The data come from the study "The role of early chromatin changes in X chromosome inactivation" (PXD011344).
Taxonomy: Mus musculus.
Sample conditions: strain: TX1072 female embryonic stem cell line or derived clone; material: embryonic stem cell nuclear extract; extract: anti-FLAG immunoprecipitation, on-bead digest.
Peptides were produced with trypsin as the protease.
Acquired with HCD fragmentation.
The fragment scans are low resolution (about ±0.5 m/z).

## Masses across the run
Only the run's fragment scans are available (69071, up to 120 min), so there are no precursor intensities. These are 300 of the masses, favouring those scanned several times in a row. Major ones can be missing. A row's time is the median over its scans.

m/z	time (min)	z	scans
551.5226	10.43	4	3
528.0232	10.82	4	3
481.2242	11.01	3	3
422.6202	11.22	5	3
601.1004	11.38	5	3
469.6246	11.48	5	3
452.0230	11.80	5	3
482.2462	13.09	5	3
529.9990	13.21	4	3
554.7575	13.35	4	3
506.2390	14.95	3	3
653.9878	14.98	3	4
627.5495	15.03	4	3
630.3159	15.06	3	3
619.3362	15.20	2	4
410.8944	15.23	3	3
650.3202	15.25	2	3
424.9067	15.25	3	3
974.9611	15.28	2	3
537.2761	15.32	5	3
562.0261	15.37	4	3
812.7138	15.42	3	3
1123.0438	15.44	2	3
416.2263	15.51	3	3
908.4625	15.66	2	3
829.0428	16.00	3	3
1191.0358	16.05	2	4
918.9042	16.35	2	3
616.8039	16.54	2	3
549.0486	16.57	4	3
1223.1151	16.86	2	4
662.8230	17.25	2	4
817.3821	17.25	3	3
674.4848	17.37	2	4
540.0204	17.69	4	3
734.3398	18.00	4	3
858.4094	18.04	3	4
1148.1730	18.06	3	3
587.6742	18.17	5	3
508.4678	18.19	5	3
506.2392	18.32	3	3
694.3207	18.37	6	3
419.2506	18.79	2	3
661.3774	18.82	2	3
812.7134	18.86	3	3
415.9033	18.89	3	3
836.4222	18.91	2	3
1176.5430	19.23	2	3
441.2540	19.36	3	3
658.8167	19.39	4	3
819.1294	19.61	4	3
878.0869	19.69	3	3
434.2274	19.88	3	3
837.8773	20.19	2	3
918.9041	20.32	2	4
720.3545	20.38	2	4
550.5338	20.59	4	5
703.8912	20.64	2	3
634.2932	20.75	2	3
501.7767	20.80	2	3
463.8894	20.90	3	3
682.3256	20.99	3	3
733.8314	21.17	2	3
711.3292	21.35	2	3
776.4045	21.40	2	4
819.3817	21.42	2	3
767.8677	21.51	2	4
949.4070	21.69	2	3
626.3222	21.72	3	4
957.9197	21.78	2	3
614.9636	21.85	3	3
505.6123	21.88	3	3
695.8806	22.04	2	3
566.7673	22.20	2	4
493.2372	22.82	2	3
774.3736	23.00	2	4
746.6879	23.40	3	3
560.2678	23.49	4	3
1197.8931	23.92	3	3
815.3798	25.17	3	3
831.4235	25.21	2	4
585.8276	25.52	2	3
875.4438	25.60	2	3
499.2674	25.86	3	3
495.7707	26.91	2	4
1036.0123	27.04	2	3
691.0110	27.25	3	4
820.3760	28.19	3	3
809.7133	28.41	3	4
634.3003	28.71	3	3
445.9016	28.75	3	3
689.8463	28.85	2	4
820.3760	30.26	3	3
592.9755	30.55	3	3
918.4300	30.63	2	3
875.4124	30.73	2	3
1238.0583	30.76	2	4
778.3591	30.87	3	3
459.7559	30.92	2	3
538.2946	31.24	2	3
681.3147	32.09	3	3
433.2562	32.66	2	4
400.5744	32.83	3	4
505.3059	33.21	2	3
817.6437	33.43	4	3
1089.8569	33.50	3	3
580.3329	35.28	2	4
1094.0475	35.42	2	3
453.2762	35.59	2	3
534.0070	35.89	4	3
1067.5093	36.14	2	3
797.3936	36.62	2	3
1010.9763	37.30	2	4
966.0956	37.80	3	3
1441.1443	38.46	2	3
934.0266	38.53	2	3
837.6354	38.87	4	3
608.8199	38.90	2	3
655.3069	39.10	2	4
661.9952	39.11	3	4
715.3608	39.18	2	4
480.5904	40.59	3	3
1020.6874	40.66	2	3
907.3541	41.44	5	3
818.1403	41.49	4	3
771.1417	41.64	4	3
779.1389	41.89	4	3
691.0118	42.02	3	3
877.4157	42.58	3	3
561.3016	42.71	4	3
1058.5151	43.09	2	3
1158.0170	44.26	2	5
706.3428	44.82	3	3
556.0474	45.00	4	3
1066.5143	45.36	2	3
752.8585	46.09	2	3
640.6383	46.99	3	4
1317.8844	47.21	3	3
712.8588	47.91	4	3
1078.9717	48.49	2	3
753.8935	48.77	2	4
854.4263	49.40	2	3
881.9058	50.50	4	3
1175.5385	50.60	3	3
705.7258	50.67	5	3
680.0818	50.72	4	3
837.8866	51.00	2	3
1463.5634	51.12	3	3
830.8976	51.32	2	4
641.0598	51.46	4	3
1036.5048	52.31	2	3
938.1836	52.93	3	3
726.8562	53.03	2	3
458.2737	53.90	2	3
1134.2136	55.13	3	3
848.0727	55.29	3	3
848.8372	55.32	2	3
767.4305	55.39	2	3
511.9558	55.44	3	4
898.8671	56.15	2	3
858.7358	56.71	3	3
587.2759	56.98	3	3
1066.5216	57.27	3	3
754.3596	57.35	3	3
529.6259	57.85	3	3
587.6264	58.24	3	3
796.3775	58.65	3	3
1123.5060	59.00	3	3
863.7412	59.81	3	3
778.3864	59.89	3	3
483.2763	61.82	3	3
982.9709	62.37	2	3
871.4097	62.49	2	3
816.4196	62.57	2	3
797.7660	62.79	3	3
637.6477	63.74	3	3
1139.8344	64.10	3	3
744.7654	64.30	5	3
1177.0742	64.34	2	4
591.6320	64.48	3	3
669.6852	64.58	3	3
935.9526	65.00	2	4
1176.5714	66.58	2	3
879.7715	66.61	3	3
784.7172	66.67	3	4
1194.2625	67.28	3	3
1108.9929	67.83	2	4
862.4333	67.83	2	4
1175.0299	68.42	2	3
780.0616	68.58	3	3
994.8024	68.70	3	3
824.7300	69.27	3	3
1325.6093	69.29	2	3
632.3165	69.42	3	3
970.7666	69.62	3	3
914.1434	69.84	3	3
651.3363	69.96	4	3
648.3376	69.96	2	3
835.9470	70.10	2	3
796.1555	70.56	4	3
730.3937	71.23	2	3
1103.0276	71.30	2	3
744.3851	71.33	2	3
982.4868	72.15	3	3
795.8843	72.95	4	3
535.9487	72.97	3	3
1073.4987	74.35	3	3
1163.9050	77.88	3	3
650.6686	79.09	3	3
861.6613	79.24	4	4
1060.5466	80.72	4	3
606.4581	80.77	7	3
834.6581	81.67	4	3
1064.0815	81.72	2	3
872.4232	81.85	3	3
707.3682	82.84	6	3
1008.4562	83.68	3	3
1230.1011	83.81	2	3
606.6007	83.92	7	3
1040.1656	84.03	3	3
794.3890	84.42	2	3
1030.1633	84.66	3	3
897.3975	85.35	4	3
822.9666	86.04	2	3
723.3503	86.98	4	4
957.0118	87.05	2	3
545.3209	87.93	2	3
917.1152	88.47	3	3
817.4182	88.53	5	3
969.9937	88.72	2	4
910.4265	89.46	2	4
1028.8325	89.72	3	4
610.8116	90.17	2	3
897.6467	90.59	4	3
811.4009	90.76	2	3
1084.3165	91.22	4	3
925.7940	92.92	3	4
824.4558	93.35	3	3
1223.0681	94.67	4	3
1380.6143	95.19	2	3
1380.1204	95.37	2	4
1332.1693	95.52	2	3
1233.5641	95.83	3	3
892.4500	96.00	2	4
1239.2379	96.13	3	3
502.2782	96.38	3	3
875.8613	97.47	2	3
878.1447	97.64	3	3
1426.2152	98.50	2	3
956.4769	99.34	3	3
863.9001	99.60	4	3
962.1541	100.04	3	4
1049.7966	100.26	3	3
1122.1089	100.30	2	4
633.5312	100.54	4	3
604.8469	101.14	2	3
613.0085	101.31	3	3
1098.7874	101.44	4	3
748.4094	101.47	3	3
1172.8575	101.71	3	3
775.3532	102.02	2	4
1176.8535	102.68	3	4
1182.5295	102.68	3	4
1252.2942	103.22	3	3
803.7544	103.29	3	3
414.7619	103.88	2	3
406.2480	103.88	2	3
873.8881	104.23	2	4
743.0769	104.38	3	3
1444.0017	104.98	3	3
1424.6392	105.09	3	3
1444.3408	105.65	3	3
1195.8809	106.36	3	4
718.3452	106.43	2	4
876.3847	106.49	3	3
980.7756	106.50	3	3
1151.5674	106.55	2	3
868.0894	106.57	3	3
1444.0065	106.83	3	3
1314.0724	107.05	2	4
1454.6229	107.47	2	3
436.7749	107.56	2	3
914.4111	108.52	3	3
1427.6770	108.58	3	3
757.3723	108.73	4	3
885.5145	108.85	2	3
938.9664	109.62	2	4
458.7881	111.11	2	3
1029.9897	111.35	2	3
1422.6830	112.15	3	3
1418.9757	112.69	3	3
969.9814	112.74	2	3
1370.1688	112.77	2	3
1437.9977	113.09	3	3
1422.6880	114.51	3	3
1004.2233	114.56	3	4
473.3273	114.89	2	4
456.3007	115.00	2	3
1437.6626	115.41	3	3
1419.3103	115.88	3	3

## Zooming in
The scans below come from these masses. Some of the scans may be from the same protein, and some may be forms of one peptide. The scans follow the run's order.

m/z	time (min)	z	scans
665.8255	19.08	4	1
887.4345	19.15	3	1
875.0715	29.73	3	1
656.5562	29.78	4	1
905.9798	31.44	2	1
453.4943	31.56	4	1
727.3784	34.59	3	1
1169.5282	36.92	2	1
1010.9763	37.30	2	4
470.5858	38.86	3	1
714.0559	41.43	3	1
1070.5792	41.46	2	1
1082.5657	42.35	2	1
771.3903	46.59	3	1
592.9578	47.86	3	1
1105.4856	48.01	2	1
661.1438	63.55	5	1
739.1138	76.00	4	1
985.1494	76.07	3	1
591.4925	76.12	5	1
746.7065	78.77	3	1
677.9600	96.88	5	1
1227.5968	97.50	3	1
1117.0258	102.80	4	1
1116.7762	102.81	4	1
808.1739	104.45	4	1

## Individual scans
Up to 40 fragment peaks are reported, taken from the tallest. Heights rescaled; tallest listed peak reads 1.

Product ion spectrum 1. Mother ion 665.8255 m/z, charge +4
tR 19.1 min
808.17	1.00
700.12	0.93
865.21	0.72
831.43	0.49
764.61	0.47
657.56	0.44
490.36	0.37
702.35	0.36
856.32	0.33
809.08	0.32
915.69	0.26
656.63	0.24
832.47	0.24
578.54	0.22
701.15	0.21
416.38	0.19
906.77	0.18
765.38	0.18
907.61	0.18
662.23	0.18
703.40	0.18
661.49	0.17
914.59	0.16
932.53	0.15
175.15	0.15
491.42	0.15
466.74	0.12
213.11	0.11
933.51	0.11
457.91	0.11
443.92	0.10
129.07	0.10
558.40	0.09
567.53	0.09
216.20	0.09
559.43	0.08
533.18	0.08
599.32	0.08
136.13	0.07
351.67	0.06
Potential peptides:
* LRGYPDETNSESRPPQQSCVLQR [almost certain, 99%]
From: Nuclear speckle splicing regulatory protein 1 (Nsrp1, Q5NCR9)
Ions assigned: 175.15 = y1; 578.54 = y10(2+); 656.63 = y11(2+); 700.12 = y12(2+); 764.61 = y13(2+); 808.17 = y14(2+); 865.21 = y15(2+); 915.69 = y16(2+); 490.36 = b4; 702.35 = b6; 351.67 = b6(2+); 831.43 = b7; 932.53 = b8; 466.74 = b8(2+); 914.59 = b16(2+); 416.38 = y3 or b7(2+); 567.53 = b10(2+) or b15(3+); 661.49 = parent-H2O(4+); 136.13 = immonium Y; 491.42 = b4 13C; 703.40 = b6 13C; 832.47 = b7 13C; 933.51 = b8 13C

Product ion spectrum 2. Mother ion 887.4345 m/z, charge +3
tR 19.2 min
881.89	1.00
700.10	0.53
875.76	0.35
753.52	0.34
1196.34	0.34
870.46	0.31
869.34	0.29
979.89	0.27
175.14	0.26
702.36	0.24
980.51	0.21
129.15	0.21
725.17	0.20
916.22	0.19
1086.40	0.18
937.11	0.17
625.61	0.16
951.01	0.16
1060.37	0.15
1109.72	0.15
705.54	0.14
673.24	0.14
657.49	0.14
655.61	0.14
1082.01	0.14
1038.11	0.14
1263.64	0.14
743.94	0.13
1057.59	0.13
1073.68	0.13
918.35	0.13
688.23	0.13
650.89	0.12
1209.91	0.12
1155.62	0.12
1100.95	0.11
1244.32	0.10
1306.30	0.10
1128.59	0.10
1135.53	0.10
Same neutral mass as scan 1, in a different charge state and at about the same time. Shared peaks include scan 1's b6, y1 and y12(2+).
Potential peptides:
* LRGYPDETNSESRPPQQSCVLQR [highly likely, 90%]
From: Nuclear speckle splicing regulatory protein 1 (Nsrp1, Q5NCR9)
Ions assigned: 175.14 = y1; 705.54 = y6; 1155.62 = y10; 700.10 = y12(2+); 979.89 = y17(2+); 1086.40 = y19(2+); 1196.34 = y21(2+); 702.36 = b6; 753.52 = b13(2+); 1073.68 = b19(2+); 881.89 = parent-H2O(3+)

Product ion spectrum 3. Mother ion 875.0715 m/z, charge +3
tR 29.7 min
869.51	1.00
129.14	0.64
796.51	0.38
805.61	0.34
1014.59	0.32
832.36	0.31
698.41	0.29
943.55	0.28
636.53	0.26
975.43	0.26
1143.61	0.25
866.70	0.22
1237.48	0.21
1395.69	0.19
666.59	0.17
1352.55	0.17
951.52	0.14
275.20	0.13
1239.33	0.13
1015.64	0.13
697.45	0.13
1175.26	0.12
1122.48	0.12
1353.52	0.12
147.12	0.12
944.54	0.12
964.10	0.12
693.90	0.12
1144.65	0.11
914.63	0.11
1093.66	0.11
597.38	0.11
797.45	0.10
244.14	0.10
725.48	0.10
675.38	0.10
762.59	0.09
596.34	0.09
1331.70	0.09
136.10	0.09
Potential peptides:
* EREMENGEFDDKEAFVTSAYKK [almost certain, 99%]
From: Nuclear speckle splicing regulatory protein 1 (Nsrp1, Q5NCR9)
Ions assigned: 147.12 = y1; 275.20 = y2; 596.34 = y5; 697.45 = y6; 796.51 = y7; 943.55 = y8; 1014.59 = y9; 1143.61 = y10; 636.53 = y11(2+); 693.90 = y12(2+); 675.38 = b5; 975.43 = b8; 1122.48 = b9; 1237.48 = b10; 1352.55 = b11; 805.61 = b13(2+); 914.63 = b15(2+); 964.10 = b16(2+); 1093.66 = b19(2+); 1175.26 = b20(2+); 129.14 = y1-H2O; 1239.33 = b21(2+) or y21-NH3(2+); 869.51 = parent-H2O(3+); 136.10 = immonium Y; 797.45 = y7 13C; 944.54 = y8 13C; 1015.64 = y9 13C; 1144.65 = y10 13C; 1353.52 = b11 13C

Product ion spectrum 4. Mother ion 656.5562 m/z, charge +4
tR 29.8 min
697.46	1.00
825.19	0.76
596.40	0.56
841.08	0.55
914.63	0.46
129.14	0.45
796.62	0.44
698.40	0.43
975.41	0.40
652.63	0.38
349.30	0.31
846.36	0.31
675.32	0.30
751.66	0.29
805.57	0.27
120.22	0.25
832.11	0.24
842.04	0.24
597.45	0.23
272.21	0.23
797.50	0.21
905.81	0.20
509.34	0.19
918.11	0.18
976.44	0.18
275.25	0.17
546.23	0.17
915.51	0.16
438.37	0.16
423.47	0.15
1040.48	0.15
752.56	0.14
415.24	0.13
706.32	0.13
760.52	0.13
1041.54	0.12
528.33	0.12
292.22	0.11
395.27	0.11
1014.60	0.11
Same neutral mass as scan 3, at another charge and at about the same time. Recurring here: scan 3's b8, b13(2+), b15(2+), y2, y5, y6, y7 and y9.
Potential peptides:
* EREMENGEFDDKEAFVTSAYKK [almost certain, 99%]
From: Nuclear speckle splicing regulatory protein 1 (Nsrp1, Q5NCR9)
Ions assigned: 275.25 = y2; 438.37 = y3; 509.34 = y4; 596.40 = y5; 697.46 = y6; 349.30 = y6(2+); 796.62 = y7; 1014.60 = y9; 751.66 = y13(2+); 825.19 = y14(2+); 918.11 = y16(2+); 415.24 = b3; 546.23 = b4; 675.32 = b5; 395.27 = b6(2+); 846.36 = b7; 975.41 = b8; 805.57 = b13(2+); 841.08 = b14(2+); 914.63 = b15(2+); 129.14 = y1-H2O; 528.33 = b4-H2O; 832.11 = b14-H2O(2+) or y21(3+); 120.22 = immonium F; 597.45 = y5 13C; 698.40 = y6 13C; 797.50 = y7 13C; 976.44 = b8 13C

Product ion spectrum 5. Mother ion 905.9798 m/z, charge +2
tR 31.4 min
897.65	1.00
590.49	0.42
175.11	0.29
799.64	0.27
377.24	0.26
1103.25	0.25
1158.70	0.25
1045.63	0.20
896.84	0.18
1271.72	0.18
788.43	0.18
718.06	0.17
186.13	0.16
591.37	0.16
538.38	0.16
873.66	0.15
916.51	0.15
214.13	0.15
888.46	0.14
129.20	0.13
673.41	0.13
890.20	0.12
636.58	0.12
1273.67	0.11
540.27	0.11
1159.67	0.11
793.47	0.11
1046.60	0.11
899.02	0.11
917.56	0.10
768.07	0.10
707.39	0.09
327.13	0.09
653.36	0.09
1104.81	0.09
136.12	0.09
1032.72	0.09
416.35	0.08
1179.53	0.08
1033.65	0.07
Potential peptides:
* RSNYGELPVQEHLLR [highly likely, 90%]
From: Cytospin-A (Specc1l, Q2KN98)
Ions assigned: 175.11 = y1; 538.38 = y4; 1104.81 = y9; 707.39 = b6; 1273.67 = b11; 129.20 = a1; 896.84 = parent-H2O(2+); 136.12 = immonium Y

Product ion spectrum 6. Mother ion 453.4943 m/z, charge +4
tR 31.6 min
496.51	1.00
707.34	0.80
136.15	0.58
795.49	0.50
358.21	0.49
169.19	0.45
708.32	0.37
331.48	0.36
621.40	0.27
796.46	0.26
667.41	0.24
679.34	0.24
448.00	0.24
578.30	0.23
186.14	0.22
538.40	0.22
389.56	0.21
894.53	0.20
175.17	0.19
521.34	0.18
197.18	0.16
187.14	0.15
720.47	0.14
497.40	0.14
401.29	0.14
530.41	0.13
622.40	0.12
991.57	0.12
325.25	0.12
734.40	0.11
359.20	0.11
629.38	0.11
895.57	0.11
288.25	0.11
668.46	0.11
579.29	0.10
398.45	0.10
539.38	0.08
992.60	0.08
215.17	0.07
Same neutral mass as scan 5, at another charge and at about the same time. The peaks in common include that scan's b6, y1 and y4.
Potential peptides:
* RSNYGELPVQEHLLR [almost certain, 99%]
From: Cytospin-A (Specc1l, Q2KN98)
Ions assigned: 175.17 = y1; 288.25 = y2; 401.29 = y3; 538.40 = y4; 667.41 = y5; 795.49 = y6; 398.45 = y6(2+); 894.53 = y7; 448.00 = y7(2+); 991.57 = y8; 496.51 = y8(2+); 331.48 = y8(3+); 358.21 = b3; 578.30 = b5; 707.34 = b6; 679.34 = a6; 521.34 = b4 or y4-NH3; 136.15 = immonium Y; 359.20 = b3 13C; 539.38 = y4 13C; 579.29 = b5 13C; 668.46 = y5 13C; 708.32 = b6 13C; 796.46 = y6 13C; 895.57 = y7 13C; 992.60 = y8 13C

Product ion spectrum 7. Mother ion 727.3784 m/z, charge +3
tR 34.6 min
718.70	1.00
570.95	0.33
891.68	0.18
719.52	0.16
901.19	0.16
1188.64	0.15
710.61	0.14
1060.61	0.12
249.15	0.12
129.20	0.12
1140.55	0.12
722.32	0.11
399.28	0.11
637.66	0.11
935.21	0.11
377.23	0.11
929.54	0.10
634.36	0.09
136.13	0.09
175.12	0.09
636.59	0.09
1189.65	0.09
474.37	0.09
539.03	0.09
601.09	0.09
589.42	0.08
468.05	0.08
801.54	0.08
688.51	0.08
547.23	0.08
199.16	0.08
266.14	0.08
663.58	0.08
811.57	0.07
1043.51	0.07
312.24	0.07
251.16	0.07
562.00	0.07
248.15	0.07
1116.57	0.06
Potential peptides:
* TPLSPSPMKTPPAAAVSPM[Oxidation]QR [almost certain, 99%]
From: Cytospin-A (Specc1l, Q2KN98)
Ions assigned: 175.12 = y1; 547.23 = y4; 634.36 = y5; 1043.51 = y10; 1140.55 = y11; 570.95 = y11(2+); 891.68 = y17(2+); 935.21 = y18(2+); 199.16 = b2; 312.24 = b3; 399.28 = b4; 811.57 = b8; 929.54 = y9-NH3; 562.00 = y11-H2O(2+)

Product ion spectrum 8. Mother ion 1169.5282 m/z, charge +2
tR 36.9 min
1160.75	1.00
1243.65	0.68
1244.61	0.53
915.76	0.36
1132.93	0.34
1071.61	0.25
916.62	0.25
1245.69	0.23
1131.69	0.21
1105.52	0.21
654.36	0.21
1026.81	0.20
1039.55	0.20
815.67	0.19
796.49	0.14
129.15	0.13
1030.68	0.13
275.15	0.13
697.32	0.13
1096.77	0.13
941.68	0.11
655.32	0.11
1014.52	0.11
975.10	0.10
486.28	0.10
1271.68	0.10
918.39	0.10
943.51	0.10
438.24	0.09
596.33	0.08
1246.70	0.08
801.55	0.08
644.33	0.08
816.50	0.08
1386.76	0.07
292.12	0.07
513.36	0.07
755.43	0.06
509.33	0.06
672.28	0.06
Relative to scan 3, the neutral mass is about 285.15 Da lighter. Recurring here: that scan's y2, y5, y6, y7, y8 and y9.
Potential peptides:
* EMENGEFDDKEAFVTSAYKK [almost certain, 99%]
From: Nuclear speckle splicing regulatory protein 1 (Nsrp1, Q5NCR9)
Ions assigned: 275.15 = y2; 438.24 = y3; 509.33 = y4; 596.33 = y5; 697.32 = y6; 796.49 = y7; 943.51 = y8; 1014.52 = y9; 1271.68 = y11; 1386.76 = y12; 918.39 = y16(2+); 975.10 = y17(2+); 1039.55 = y18(2+); 915.76 = b16(2+); 129.15 = y1-H2O; 1030.68 = y18-H2O(2+); 486.28 = b4-H2O; 672.28 = b6-H2O; 1160.75 = parent-H2O(2+)

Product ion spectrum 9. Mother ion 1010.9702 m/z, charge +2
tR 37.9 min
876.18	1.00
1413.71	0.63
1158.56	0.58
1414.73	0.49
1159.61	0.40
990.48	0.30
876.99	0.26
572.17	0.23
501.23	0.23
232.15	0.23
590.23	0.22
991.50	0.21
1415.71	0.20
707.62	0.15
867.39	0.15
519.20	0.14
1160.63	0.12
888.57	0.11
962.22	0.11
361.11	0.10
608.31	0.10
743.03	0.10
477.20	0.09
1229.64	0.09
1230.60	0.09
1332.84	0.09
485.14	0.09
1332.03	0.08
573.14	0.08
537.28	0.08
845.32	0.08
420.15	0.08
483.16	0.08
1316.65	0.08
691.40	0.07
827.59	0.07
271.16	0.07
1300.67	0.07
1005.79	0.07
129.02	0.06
Potential peptides:
* STCSSAAPSAPAPAMTISENK [highly likely, 90%]
From: Cytospin-A (Specc1l, Q2KN98)
Ions assigned: 477.20 = y4; 691.40 = y6; 990.48 = y9; 1158.56 = y11; 1229.64 = y12; 1316.65 = y13; 1413.71 = y14; 707.62 = y14(2+); 743.03 = y15(2+); 537.28 = b6; 608.31 = b7; 129.02 = y1-H2O; 361.11 = b4-H2O; 519.20 = b6-H2O; 845.32 = b10-H2O; 590.23 = b7-H2O or y5; 991.50 = y9 13C; 1159.61 = y11 13C; 1414.73 = y14 13C

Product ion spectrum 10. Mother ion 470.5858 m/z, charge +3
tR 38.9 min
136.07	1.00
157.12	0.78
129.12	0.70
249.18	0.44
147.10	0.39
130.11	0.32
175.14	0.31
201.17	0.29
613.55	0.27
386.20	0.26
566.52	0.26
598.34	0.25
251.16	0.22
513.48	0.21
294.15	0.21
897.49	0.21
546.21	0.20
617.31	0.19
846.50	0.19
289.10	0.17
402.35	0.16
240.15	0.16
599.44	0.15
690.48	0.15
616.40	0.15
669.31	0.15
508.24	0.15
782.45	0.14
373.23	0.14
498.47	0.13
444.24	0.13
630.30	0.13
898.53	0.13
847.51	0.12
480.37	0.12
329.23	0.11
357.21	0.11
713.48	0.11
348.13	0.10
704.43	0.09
Potential peptides:
* AIAEKDLGNGFFK [almost certain, 99%]
From: RNA polymerase II-associated protein 3 (Rpap3, Q9D706)
Ions assigned: 147.10 = y1; 294.15 = y2; 498.47 = y4; 669.31 = y6; 782.45 = y7; 897.49 = y8; 613.55 = y11(2+); 129.12 = y1-H2O; 157.12 = a2; 357.21 = a4; 513.48 = y9(2+) or b5; 898.53 = y8 13C

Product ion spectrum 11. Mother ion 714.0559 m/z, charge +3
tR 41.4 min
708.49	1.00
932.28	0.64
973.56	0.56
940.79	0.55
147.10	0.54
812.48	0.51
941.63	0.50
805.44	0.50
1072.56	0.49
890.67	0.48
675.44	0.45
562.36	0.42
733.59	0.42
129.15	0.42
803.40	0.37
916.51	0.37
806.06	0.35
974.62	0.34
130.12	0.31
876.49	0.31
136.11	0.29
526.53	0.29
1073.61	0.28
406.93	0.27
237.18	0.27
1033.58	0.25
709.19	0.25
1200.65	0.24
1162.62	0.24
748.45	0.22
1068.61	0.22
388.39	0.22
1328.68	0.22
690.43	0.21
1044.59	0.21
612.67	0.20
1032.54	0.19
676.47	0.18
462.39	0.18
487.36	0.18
Potential peptides:
* FEREQLLGVQQHLSNTLK [almost certain, 99%]
From: Cytospin-A (Specc1l, Q2KN98)
Ions assigned: 147.10 = y1; 562.36 = y5; 675.44 = y6; 812.48 = y7; 406.93 = y7(2+); 1068.61 = y9; 612.67 = y11(2+); 690.43 = b5; 803.40 = b6; 916.51 = b7; 973.56 = b8; 487.36 = b8(2+); 1072.56 = b9; 1200.65 = b10; 1328.68 = b11; 733.59 = b12(2+); 890.67 = b15(2+); 129.15 = y1-H2O; 1044.59 = a9; 932.28 = y16(2+) or b16-H2O(2+); 940.79 = b16(2+) or y8; 676.47 = y6 13C; 974.62 = b8 13C; 1073.61 = b9 13C

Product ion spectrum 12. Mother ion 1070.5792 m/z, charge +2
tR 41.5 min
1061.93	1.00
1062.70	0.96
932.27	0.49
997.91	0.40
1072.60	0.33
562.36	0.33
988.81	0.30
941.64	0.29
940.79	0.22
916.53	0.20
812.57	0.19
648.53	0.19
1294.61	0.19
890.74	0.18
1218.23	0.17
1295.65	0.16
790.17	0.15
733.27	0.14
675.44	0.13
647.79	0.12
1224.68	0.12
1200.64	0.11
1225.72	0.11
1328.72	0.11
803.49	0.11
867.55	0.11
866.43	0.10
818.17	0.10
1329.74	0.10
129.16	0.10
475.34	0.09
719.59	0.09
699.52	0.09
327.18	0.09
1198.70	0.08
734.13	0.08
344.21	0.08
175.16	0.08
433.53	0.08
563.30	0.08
Same neutral mass as scan 11, in a different charge state and at about the same time. Recurring here: that scan's b7, b9, b10, b11, b15(2+), y5, y6 and y7.
Potential peptides:
* FEREQLLGVQQHLSNTLK [almost certain, 99%]
From: Cytospin-A (Specc1l, Q2KN98)
Ions assigned: 475.34 = y4; 562.36 = y5; 675.44 = y6; 812.57 = y7; 1224.68 = y11; 803.49 = b6; 916.53 = b7; 1072.60 = b9; 1200.64 = b10; 1328.72 = b11; 890.74 = b15(2+); 997.91 = b17(2+); 129.16 = y1-H2O; 344.21 = y3-NH3; 790.17 = y14(2+) or b13(2+); 932.27 = y16(2+) or b16-H2O(2+); 1061.93 = parent-H2O(2+); 563.30 = y5 13C; 1225.72 = y11 13C; 1329.74 = b11 13C

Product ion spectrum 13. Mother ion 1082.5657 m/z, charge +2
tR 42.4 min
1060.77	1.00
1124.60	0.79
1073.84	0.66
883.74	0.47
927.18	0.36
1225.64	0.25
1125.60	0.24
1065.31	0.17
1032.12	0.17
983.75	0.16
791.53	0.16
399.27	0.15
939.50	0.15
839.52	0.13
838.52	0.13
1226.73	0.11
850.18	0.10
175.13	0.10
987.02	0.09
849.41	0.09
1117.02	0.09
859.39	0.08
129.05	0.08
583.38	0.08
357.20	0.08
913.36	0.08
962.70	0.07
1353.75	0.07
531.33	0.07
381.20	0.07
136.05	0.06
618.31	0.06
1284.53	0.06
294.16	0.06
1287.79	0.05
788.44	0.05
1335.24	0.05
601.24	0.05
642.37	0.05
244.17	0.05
Against scan 7, the neutral mass is about 16.00 Da lighter. The peaks in common include scan 7's b4 and y1. Shifted by that mass, divided by the ion's charge: that scan's y4 to 531.33, y5 to 618.31, y11 to 1124.60, y17(2+) to 883.74, y18(2+) to 927.18.
Potential peptides:
* TPLSPSPMKTPPAAAVSPMQR [almost certain, 99%]
From: Cytospin-A (Specc1l, Q2KN98)
Ions assigned: 175.13 = y1; 531.33 = y4; 618.31 = y5; 788.44 = y7; 859.39 = y8; 1124.60 = y11; 1225.64 = y12; 1353.75 = y13; 791.53 = y15(2+); 883.74 = y17(2+); 927.18 = y18(2+); 983.75 = y19(2+); 1032.12 = y20(2+); 399.27 = b4; 583.38 = b6; 939.50 = b9; 601.24 = y5-NH3; 913.36 = y9-NH3; 294.16 = b3-H2O; 381.20 = b4-H2O; 1287.79 = b13-H2O; 1073.84 = parent-H2O(2+); 1125.60 = y11 13C; 1226.73 = y12 13C

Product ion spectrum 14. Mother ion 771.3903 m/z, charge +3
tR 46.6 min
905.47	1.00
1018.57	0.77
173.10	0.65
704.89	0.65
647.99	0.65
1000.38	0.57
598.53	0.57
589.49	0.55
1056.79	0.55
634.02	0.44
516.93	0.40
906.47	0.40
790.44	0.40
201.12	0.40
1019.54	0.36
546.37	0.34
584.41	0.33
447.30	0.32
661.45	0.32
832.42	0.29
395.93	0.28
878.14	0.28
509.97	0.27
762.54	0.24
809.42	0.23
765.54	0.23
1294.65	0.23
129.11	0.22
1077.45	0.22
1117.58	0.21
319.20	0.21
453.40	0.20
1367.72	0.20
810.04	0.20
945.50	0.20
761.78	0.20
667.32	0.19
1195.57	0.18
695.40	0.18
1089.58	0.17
Potential peptides:
* SLLDEHHISYVIDEDVKSGR [almost certain, 99%]
From: Cytospin-A (Specc1l, Q2KN98)
Ions assigned: 319.20 = y3; 447.30 = y4; 546.37 = y5; 661.45 = y6; 790.44 = y7; 395.93 = y7(2+); 905.47 = y8; 453.40 = y8(2+); 1018.57 = y9; 509.97 = y9(2+); 1117.58 = y10; 1367.72 = y12; 809.42 = y14(2+); 878.14 = y15(2+); 1000.38 = y17(2+); 1056.79 = y18(2+); 201.12 = b2; 695.40 = b6; 832.42 = b7; 945.50 = b8; 516.93 = b9(2+); 1195.57 = b10; 598.53 = b10(2+); 1294.65 = b11; 647.99 = b11(2+); 761.78 = b13(2+); 589.49 = b10-H2O(2+); 173.10 = a2; 667.32 = y17(3+) or a6; 765.54 = parent-H2O(3+); 906.47 = y8 13C; 1019.54 = y9 13C

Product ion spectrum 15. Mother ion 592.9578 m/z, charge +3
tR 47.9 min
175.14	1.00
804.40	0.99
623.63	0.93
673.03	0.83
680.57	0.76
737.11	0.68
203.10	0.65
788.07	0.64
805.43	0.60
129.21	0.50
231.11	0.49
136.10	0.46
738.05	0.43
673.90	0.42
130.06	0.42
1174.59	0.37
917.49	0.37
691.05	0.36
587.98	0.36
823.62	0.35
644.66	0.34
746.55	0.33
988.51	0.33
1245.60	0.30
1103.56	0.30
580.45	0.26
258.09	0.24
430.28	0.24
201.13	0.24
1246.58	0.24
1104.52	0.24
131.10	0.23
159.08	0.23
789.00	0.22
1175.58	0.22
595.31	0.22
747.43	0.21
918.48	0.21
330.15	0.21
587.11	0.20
Potential peptides:
* KGSSGNASEVSVACLTE[Dehydrated]R [less likely, 25%]
* KGSSGNASEVSVACLT[Dehydrated]ER [less likely, 15%]
* VTTEDPARSFQPDTGR [less likely, 5%]
From: Cytospin-A (Specc1l, Q2KN98), if the peptide is right
Ions assigned for the first candidate: 175.14 = y1; 623.63 = y12(2+); 917.49 = b10; 1103.56 = b12; 1174.59 = b13; 587.98 = b13(2+); 746.55 = b16(2+); 587.11 = parent-H2O(3+); 918.48 = b10 13C; 1104.52 = b12 13C

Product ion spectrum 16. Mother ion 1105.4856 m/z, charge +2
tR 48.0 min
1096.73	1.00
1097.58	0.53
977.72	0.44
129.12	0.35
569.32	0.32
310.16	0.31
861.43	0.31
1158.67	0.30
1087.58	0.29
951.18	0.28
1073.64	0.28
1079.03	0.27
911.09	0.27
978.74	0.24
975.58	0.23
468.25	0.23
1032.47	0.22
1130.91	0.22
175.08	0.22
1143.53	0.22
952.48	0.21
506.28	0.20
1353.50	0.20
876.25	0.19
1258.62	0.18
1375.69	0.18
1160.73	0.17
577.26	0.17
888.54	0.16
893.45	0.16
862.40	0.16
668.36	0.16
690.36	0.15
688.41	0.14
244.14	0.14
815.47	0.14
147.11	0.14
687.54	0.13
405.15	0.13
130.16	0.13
Relative to scan 8, this peptide measures about 128.09 Da lighter. Moved by the same mass: that scan's y2 to 147.11 (y1 here), y3 to 310.16 (y2 here), y5 to 468.25 (y4 here), y6 to 569.32 (y5 here), y7 to 668.36 (y6 here).
Potential peptides:
* EMENGEFDDKEAFVTSAYK [almost certain, 99%]
From: Nuclear speckle splicing regulatory protein 1 (Nsrp1, Q5NCR9)
Ions assigned: 147.11 = y1; 310.16 = y2; 468.25 = y4; 569.32 = y5; 668.36 = y6; 815.47 = y7; 1143.53 = y10; 1258.62 = y11; 687.54 = y12(2+); 911.09 = y16(2+); 975.58 = y17(2+); 690.36 = b6; 952.48 = b8; 951.18 = b17(2+); 129.12 = y1-H2O; 1096.73 = parent-H2O(2+)

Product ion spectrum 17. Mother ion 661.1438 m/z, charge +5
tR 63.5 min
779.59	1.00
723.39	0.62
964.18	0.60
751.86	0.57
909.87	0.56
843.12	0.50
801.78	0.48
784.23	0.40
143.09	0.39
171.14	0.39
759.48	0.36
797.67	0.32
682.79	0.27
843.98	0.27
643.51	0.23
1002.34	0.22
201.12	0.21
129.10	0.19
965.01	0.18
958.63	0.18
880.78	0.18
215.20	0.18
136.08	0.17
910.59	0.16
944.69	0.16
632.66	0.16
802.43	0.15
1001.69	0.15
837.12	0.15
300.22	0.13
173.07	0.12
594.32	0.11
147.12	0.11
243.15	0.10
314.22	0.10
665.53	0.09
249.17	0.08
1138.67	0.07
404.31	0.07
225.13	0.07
Potential peptides:
* VAELYSIHNSGDKSDIQDLLESVRLDKEK [almost certain, 99%]
From: Cytospin-A (Specc1l, Q2KN98)
Ions assigned: 147.12 = y1; 404.31 = y3; 665.53 = y11(2+); 723.39 = y12(2+); 944.69 = y16(2+); 759.48 = y20(3+); 880.78 = y23(3+); 909.87 = y24(3+); 964.18 = y25(3+); 1001.69 = y26(3+); 171.14 = b2; 300.22 = b3; 751.86 = b14(2+); 129.10 = y1-H2O; 143.09 = a2; 843.12 = y22(3+) or y14(2+); 136.08 = immonium Y

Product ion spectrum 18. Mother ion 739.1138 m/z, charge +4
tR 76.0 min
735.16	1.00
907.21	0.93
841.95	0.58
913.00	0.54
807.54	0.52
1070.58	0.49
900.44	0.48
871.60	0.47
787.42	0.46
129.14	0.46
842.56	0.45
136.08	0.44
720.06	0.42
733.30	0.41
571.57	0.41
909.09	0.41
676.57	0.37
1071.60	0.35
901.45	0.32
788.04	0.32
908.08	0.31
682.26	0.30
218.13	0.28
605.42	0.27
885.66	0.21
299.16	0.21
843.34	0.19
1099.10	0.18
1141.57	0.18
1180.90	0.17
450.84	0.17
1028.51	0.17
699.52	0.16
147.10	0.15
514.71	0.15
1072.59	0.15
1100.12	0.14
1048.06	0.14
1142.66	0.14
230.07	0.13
Potential peptides:
* NDANRLQDTIAKVEDEYRAFQEEAK [almost certain, 99%]
From: Cytospin-A (Specc1l, Q2KN98)
Ions assigned: 147.10 = y1; 218.13 = y2; 807.54 = y13(2+); 871.60 = y14(2+); 676.57 = y17(3+); 909.09 = y23(3+); 230.07 = b2; 1028.51 = b9; 514.71 = b9(2+); 842.56 = b15(2+); 913.00 = b23(3+); 129.14 = y1-H2O; 571.57 = b10(2+) or y9(2+); 605.42 = y15(3+) or b16(3+); 907.21 = y15(2+) or b16(2+); 1141.57 = y9 or b10; 136.08 = immonium Y

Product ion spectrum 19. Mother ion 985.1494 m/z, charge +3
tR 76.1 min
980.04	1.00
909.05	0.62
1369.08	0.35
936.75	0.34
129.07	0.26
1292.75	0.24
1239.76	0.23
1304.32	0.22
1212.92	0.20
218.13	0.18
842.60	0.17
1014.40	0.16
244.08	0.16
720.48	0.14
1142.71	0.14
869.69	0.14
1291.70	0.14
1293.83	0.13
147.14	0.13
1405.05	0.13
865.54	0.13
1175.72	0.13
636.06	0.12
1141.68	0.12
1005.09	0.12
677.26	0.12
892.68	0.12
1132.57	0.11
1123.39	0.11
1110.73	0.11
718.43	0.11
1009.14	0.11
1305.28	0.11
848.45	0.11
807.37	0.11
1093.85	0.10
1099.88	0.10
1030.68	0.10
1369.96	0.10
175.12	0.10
The same neutral mass as scan 18, at another charge and at about the same time. The peaks in common include scan 18's b15(2+), y1, y2, y13(2+) and y23(3+).
Potential peptides:
* NDANRLQDTIAKVEDEYRAFQEEAK [highly likely, 90%]
From: Cytospin-A (Specc1l, Q2KN98)
Ions assigned: 147.14 = y1; 218.13 = y2; 636.06 = y10(2+); 807.37 = y13(2+); 1014.40 = y17(2+); 909.05 = y23(3+); 1212.92 = b11; 720.48 = b13(2+); 842.60 = b15(2+); 1175.72 = b20(2+); 1239.76 = b21(2+); 1304.32 = b22(2+); 1369.08 = b23(2+); 936.75 = b24(3+); 129.07 = y1-H2O; 1005.09 = y17-H2O(2+); 1141.68 = y9 or b10

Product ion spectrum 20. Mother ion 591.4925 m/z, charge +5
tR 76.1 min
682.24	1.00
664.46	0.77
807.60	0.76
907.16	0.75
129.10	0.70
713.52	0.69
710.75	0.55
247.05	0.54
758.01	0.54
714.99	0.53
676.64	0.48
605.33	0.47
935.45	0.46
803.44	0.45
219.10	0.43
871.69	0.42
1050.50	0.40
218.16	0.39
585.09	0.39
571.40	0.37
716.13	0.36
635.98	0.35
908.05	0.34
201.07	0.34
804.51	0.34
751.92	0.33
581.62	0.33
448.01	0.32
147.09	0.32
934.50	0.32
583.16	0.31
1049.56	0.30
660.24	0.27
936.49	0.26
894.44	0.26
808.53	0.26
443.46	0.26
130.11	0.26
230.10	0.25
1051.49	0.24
The same neutral mass as scan 18, at another charge and at about the same time. Recurring here: scan 18's b2, y1, y2, y13(2+), y14(2+) and y17(3+).
Potential peptides:
* NDANRLQDTIAKVEDEYRAFQEEAK [highly likely, 90%]
From: Cytospin-A (Specc1l, Q2KN98)
Ions assigned: 147.09 = y1; 218.16 = y2; 635.98 = y10(2+); 758.01 = y12(2+); 807.60 = y13(2+); 871.69 = y14(2+); 581.62 = y14(3+); 676.64 = y17(3+); 714.99 = y18(3+); 230.10 = b2; 129.10 = y1-H2O; 605.33 = y15(3+) or b16(3+); 907.16 = y15(2+) or b16(2+)

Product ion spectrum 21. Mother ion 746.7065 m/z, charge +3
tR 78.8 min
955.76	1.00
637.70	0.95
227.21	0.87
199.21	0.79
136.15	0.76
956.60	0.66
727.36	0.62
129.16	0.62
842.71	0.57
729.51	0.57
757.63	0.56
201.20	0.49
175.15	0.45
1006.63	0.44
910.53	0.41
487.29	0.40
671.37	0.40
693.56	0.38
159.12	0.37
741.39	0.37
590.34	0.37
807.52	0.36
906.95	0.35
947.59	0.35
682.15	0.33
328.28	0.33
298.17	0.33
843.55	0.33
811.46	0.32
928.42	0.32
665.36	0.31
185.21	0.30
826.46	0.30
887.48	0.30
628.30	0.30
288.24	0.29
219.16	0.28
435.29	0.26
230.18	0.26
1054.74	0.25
Potential peptides:
* LLTPEAVEGWSDLVHCPSQR via the M+1 peak [almost certain, 99%]
From: Divergent protein kinase domain 2A (Dipk2a, Q3USZ8)
Ions assigned: 175.15 = y1; 487.29 = y4; 590.34 = y5; 727.36 = y6; 826.46 = y7; 1054.74 = y9; 757.63 = y13(2+); 842.71 = y15(2+); 906.95 = y16(2+); 955.76 = y17(2+); 227.21 = b2; 328.28 = b3; 910.53 = b9; 199.21 = a2; 159.12 = immonium W

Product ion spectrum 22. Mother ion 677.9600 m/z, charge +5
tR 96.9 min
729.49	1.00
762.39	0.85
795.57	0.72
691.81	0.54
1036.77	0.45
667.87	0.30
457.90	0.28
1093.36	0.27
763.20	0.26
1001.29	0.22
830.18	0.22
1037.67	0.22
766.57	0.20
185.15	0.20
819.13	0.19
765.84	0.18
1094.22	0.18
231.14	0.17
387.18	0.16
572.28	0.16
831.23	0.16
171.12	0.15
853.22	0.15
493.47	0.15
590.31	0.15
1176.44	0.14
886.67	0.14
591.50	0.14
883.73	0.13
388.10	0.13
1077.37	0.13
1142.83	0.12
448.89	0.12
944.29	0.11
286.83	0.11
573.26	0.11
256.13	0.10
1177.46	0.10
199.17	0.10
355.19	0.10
Potential peptides:
* QFQADLQTAVVIANDIKSEAQEEIGDLKRR [almost certain, 99%]
From: Cytospin-A (Specc1l, Q2KN98)
Ions assigned: 572.28 = y4; 286.83 = y4(2+); 765.84 = y13(2+); 830.18 = y14(2+); 886.67 = y15(2+); 944.29 = y16(2+); 1001.29 = y17(2+); 667.87 = y17(3+); 691.81 = y18(3+); 1093.36 = y19(2+); 729.49 = y19(3+); 1142.83 = y20(2+); 762.39 = y20(3+); 795.57 = y21(3+); 590.31 = b5; 1036.77 = y18(2+) or b19(2+)

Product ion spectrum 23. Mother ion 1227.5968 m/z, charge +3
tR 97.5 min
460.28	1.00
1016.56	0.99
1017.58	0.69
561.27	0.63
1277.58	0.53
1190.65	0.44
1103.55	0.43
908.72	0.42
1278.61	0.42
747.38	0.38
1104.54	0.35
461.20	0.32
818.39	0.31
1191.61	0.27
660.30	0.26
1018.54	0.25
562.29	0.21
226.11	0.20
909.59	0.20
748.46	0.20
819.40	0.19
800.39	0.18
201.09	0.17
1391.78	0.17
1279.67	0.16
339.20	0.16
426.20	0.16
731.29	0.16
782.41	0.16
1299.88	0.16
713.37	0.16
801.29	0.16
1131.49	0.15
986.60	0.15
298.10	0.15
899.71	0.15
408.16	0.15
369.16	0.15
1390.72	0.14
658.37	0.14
Potential peptides:
* DISASEGASPASLMAMGTTSPQLSLSSSPTASVTPSTR [highly likely, 90%]
From: Cytospin-A (Specc1l, Q2KN98)
Ions assigned: 460.28 = y4; 561.27 = y5; 747.38 = y7; 1016.56 = y10; 1103.55 = y11; 1190.65 = y12; 1277.58 = y13; 1390.72 = y14; 908.72 = y18(2+); 731.29 = b8; 298.10 = b3-H2O; 369.16 = b4-H2O; 713.37 = b8-H2O; 201.09 = a2; 660.30 = y6 or b7; 800.39 = y8-H2O or b9-H2O; 818.39 = y8 or b9; 461.20 = y4 13C; 562.29 = y5 13C; 748.46 = y7 13C; 1017.58 = y10 13C; 1104.54 = y11 13C; 1191.61 = y12 13C; 1278.61 = y13 13C

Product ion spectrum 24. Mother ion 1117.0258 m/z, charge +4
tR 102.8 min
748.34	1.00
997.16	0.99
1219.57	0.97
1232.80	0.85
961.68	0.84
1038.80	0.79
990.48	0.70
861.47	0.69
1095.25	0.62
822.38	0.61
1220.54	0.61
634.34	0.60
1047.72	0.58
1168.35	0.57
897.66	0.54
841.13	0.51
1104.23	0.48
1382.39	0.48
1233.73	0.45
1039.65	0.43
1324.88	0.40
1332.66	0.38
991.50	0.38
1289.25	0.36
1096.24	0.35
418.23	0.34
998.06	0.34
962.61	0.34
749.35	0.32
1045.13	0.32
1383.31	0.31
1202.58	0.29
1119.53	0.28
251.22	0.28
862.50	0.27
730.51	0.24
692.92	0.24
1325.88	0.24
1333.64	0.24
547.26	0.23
Potential peptides:
* IHQMEENQHSTSEELQATLQELADLQQITQELNSENER via the M+1 peak [less likely, 30%]
* IHQMEENQHSTSEELQATLQELADLQQITQ[Deamidated]ELNSENER [less likely, 20%]
* IHQMEENQHSTSEELQATLQELADLQQITQELN[Deamidated]SENER [less likely, 5%]
* IHQMEEN[Deamidated]QHSTSEELQATLQELADLQQITQELNSENER [less likely, 5%]
From: Cytospin-A (Specc1l, Q2KN98), if the peptide is right
Ions assigned for the first candidate: 418.23 = y3; 547.26 = y4; 634.34 = y5; 748.34 = y6; 861.47 = y7; 990.48 = y8; 1219.57 = y10; 1332.66 = y11; 251.22 = b2; 841.13 = b14(2+); 897.66 = b15(2+); 961.68 = b16(2+); 997.16 = b17(2+); 1047.72 = b18(2+); 1104.23 = b19(2+); 1168.35 = b20(2+); 1232.80 = b21(2+); 822.38 = b21(3+); 1289.25 = b22(2+); 1324.88 = b23(2+); 1382.39 = b24(2+); 1045.13 = b27(3+); 1202.58 = y10-NH3; 1119.53 = a9; 749.35 = y6 13C; 862.50 = y7 13C; 991.50 = y8 13C; 1220.54 = y10 13C; 1333.64 = y11 13C

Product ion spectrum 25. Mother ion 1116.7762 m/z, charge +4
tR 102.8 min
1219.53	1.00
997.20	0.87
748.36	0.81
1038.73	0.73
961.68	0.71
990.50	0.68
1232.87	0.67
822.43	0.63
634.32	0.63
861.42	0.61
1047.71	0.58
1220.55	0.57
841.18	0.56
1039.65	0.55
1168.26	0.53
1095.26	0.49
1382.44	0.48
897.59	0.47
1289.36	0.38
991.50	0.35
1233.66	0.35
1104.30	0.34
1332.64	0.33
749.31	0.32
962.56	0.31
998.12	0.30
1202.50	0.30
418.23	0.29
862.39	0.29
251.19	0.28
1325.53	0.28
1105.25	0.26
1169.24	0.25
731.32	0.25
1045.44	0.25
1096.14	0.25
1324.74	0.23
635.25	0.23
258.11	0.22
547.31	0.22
Potential peptides:
* IHQMEENQHSTSEELQATLQELADLQQITQELNSENER [almost certain, 99%]
From: Cytospin-A (Specc1l, Q2KN98)
Ions assigned: 418.23 = y3; 547.31 = y4; 634.32 = y5; 748.36 = y6; 861.42 = y7; 990.50 = y8; 1219.53 = y10; 1332.64 = y11; 251.19 = b2; 841.18 = b14(2+); 897.59 = b15(2+); 961.68 = b16(2+); 997.20 = b17(2+); 1047.71 = b18(2+); 1104.30 = b19(2+); 1168.26 = b20(2+); 1232.87 = b21(2+); 822.43 = b21(3+); 1289.36 = b22(2+); 1324.74 = b23(2+); 1382.44 = b24(2+); 731.32 = y6-NH3; 635.25 = y5 13C; 749.31 = y6 13C; 862.39 = y7 13C; 991.50 = y8 13C; 1220.55 = y10 13C

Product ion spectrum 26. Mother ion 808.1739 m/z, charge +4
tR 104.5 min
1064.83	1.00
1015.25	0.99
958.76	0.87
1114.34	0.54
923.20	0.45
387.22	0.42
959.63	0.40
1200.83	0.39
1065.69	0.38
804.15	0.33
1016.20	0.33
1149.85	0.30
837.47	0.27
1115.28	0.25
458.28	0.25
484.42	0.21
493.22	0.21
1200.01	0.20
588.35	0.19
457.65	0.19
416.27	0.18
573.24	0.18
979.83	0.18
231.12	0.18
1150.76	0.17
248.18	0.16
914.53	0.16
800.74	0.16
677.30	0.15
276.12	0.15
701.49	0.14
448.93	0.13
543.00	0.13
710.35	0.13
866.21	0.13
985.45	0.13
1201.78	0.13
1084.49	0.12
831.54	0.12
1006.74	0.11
Relative to scan 22, the neutral mass is about 156.10 Da lighter. Moved by the same mass, divided by the ion's charge: that scan's y4 to 416.27 (y3 here), y16(2+) to 866.21 (y15(2+) here), y17(2+) to 923.20 (y16(2+) here), y19(2+) to 1015.25 (y18(2+) here), y19(3+) to 677.30 (y18(3+) here).
Potential peptides:
* QFQADLQTAVVIANDIKSEAQEEIGDLKR [almost certain, 99%]
From: Cytospin-A (Specc1l, Q2KN98)
Ions assigned: 416.27 = y3; 588.35 = y5; 701.49 = y6; 866.21 = y15(2+); 923.20 = y16(2+); 958.76 = y17(2+); 1015.25 = y18(2+); 677.30 = y18(3+); 1064.83 = y19(2+); 710.35 = y19(3+); 1114.34 = y20(2+); 1149.85 = y21(2+); 1200.01 = y22(2+); 800.74 = y22(3+); 276.12 = b2; 831.54 = b7; 1200.83 = b22(2+); 387.22 = b3-NH3; 458.28 = b4-NH3; 573.24 = b5-NH3; 985.45 = b9-H2O; 1084.49 = b10-H2O; 248.18 = a2

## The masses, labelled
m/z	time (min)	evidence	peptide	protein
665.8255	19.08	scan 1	LRGYPDETNSESRPPQQSCVLQR	Nsrp1
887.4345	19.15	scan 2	LRGYPDETNSESRPPQQSCVLQR	Nsrp1
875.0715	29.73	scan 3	EREMENGEFDDKEAFVTSAYKK	Nsrp1
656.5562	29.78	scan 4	EREMENGEFDDKEAFVTSAYKK	Nsrp1
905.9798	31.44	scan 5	RSNYGELPVQEHLLR	Specc1l
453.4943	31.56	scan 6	RSNYGELPVQEHLLR	Specc1l
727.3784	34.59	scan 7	TPLSPSPMKTPPAAAVSPM[Oxidation]QR	Specc1l
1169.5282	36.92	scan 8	EMENGEFDDKEAFVTSAYKK	Nsrp1
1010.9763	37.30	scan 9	STCSSAAPSAPAPAMTISENK	Specc1l
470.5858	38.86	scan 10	AIAEKDLGNGFFK	Rpap3
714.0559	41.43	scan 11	FEREQLLGVQQHLSNTLK	Specc1l
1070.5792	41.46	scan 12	FEREQLLGVQQHLSNTLK	Specc1l
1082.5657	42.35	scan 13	TPLSPSPMKTPPAAAVSPMQR	Specc1l
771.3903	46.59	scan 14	SLLDEHHISYVIDEDVKSGR	Specc1l
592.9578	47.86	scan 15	KGSSGNASEVSVACLTE[Dehydrated]R (only a guess)	Specc1l, if the peptide is right
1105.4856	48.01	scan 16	EMENGEFDDKEAFVTSAYK	Nsrp1
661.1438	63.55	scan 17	VAELYSIHNSGDKSDIQDLLESVRLDKEK	Specc1l
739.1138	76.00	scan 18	NDANRLQDTIAKVEDEYRAFQEEAK	Specc1l
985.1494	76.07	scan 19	NDANRLQDTIAKVEDEYRAFQEEAK	Specc1l
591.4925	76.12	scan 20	NDANRLQDTIAKVEDEYRAFQEEAK	Specc1l
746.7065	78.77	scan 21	LLTPEAVEGWSDLVHCPSQR via the M+1 peak	Dipk2a
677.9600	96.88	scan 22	QFQADLQTAVVIANDIKSEAQEEIGDLKRR	Specc1l
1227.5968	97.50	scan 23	DISASEGASPASLMAMGTTSPQLSLSSSPTASVTPSTR	Specc1l
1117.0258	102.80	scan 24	IHQMEENQHSTSEELQATLQELADLQQITQELNSENER via the M+1 peak (only a guess)	Specc1l, if the peptide is right
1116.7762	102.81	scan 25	IHQMEENQHSTSEELQATLQELADLQQITQELNSENER	Specc1l
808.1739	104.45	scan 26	QFQADLQTAVVIANDIKSEAQEEIGDLKR	Specc1l

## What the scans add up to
- Scans 1, 2, 3, 4, 8 and 16: 4 peptides of Nuclear speckle splicing regulatory protein 1 (Nsrp1, Q5NCR9). These scans cover residues 128-149 and 213-235 of its 542 residues.
- Scans 5, 6, 7, 9, 11, 12, 13, 14, 17, 18, 19, 20, 22, 23, 25 and 26: 11 peptides of Cytospin-A (Specc1l, Q2KN98). These scans cover residues 77-97, 401-438, 469-488, 505-522, 591-619, 636-660, 749-778, 866-886, 906-920 and 955-992 of its 1118 residues. Scans 15 and 24 may belong here too.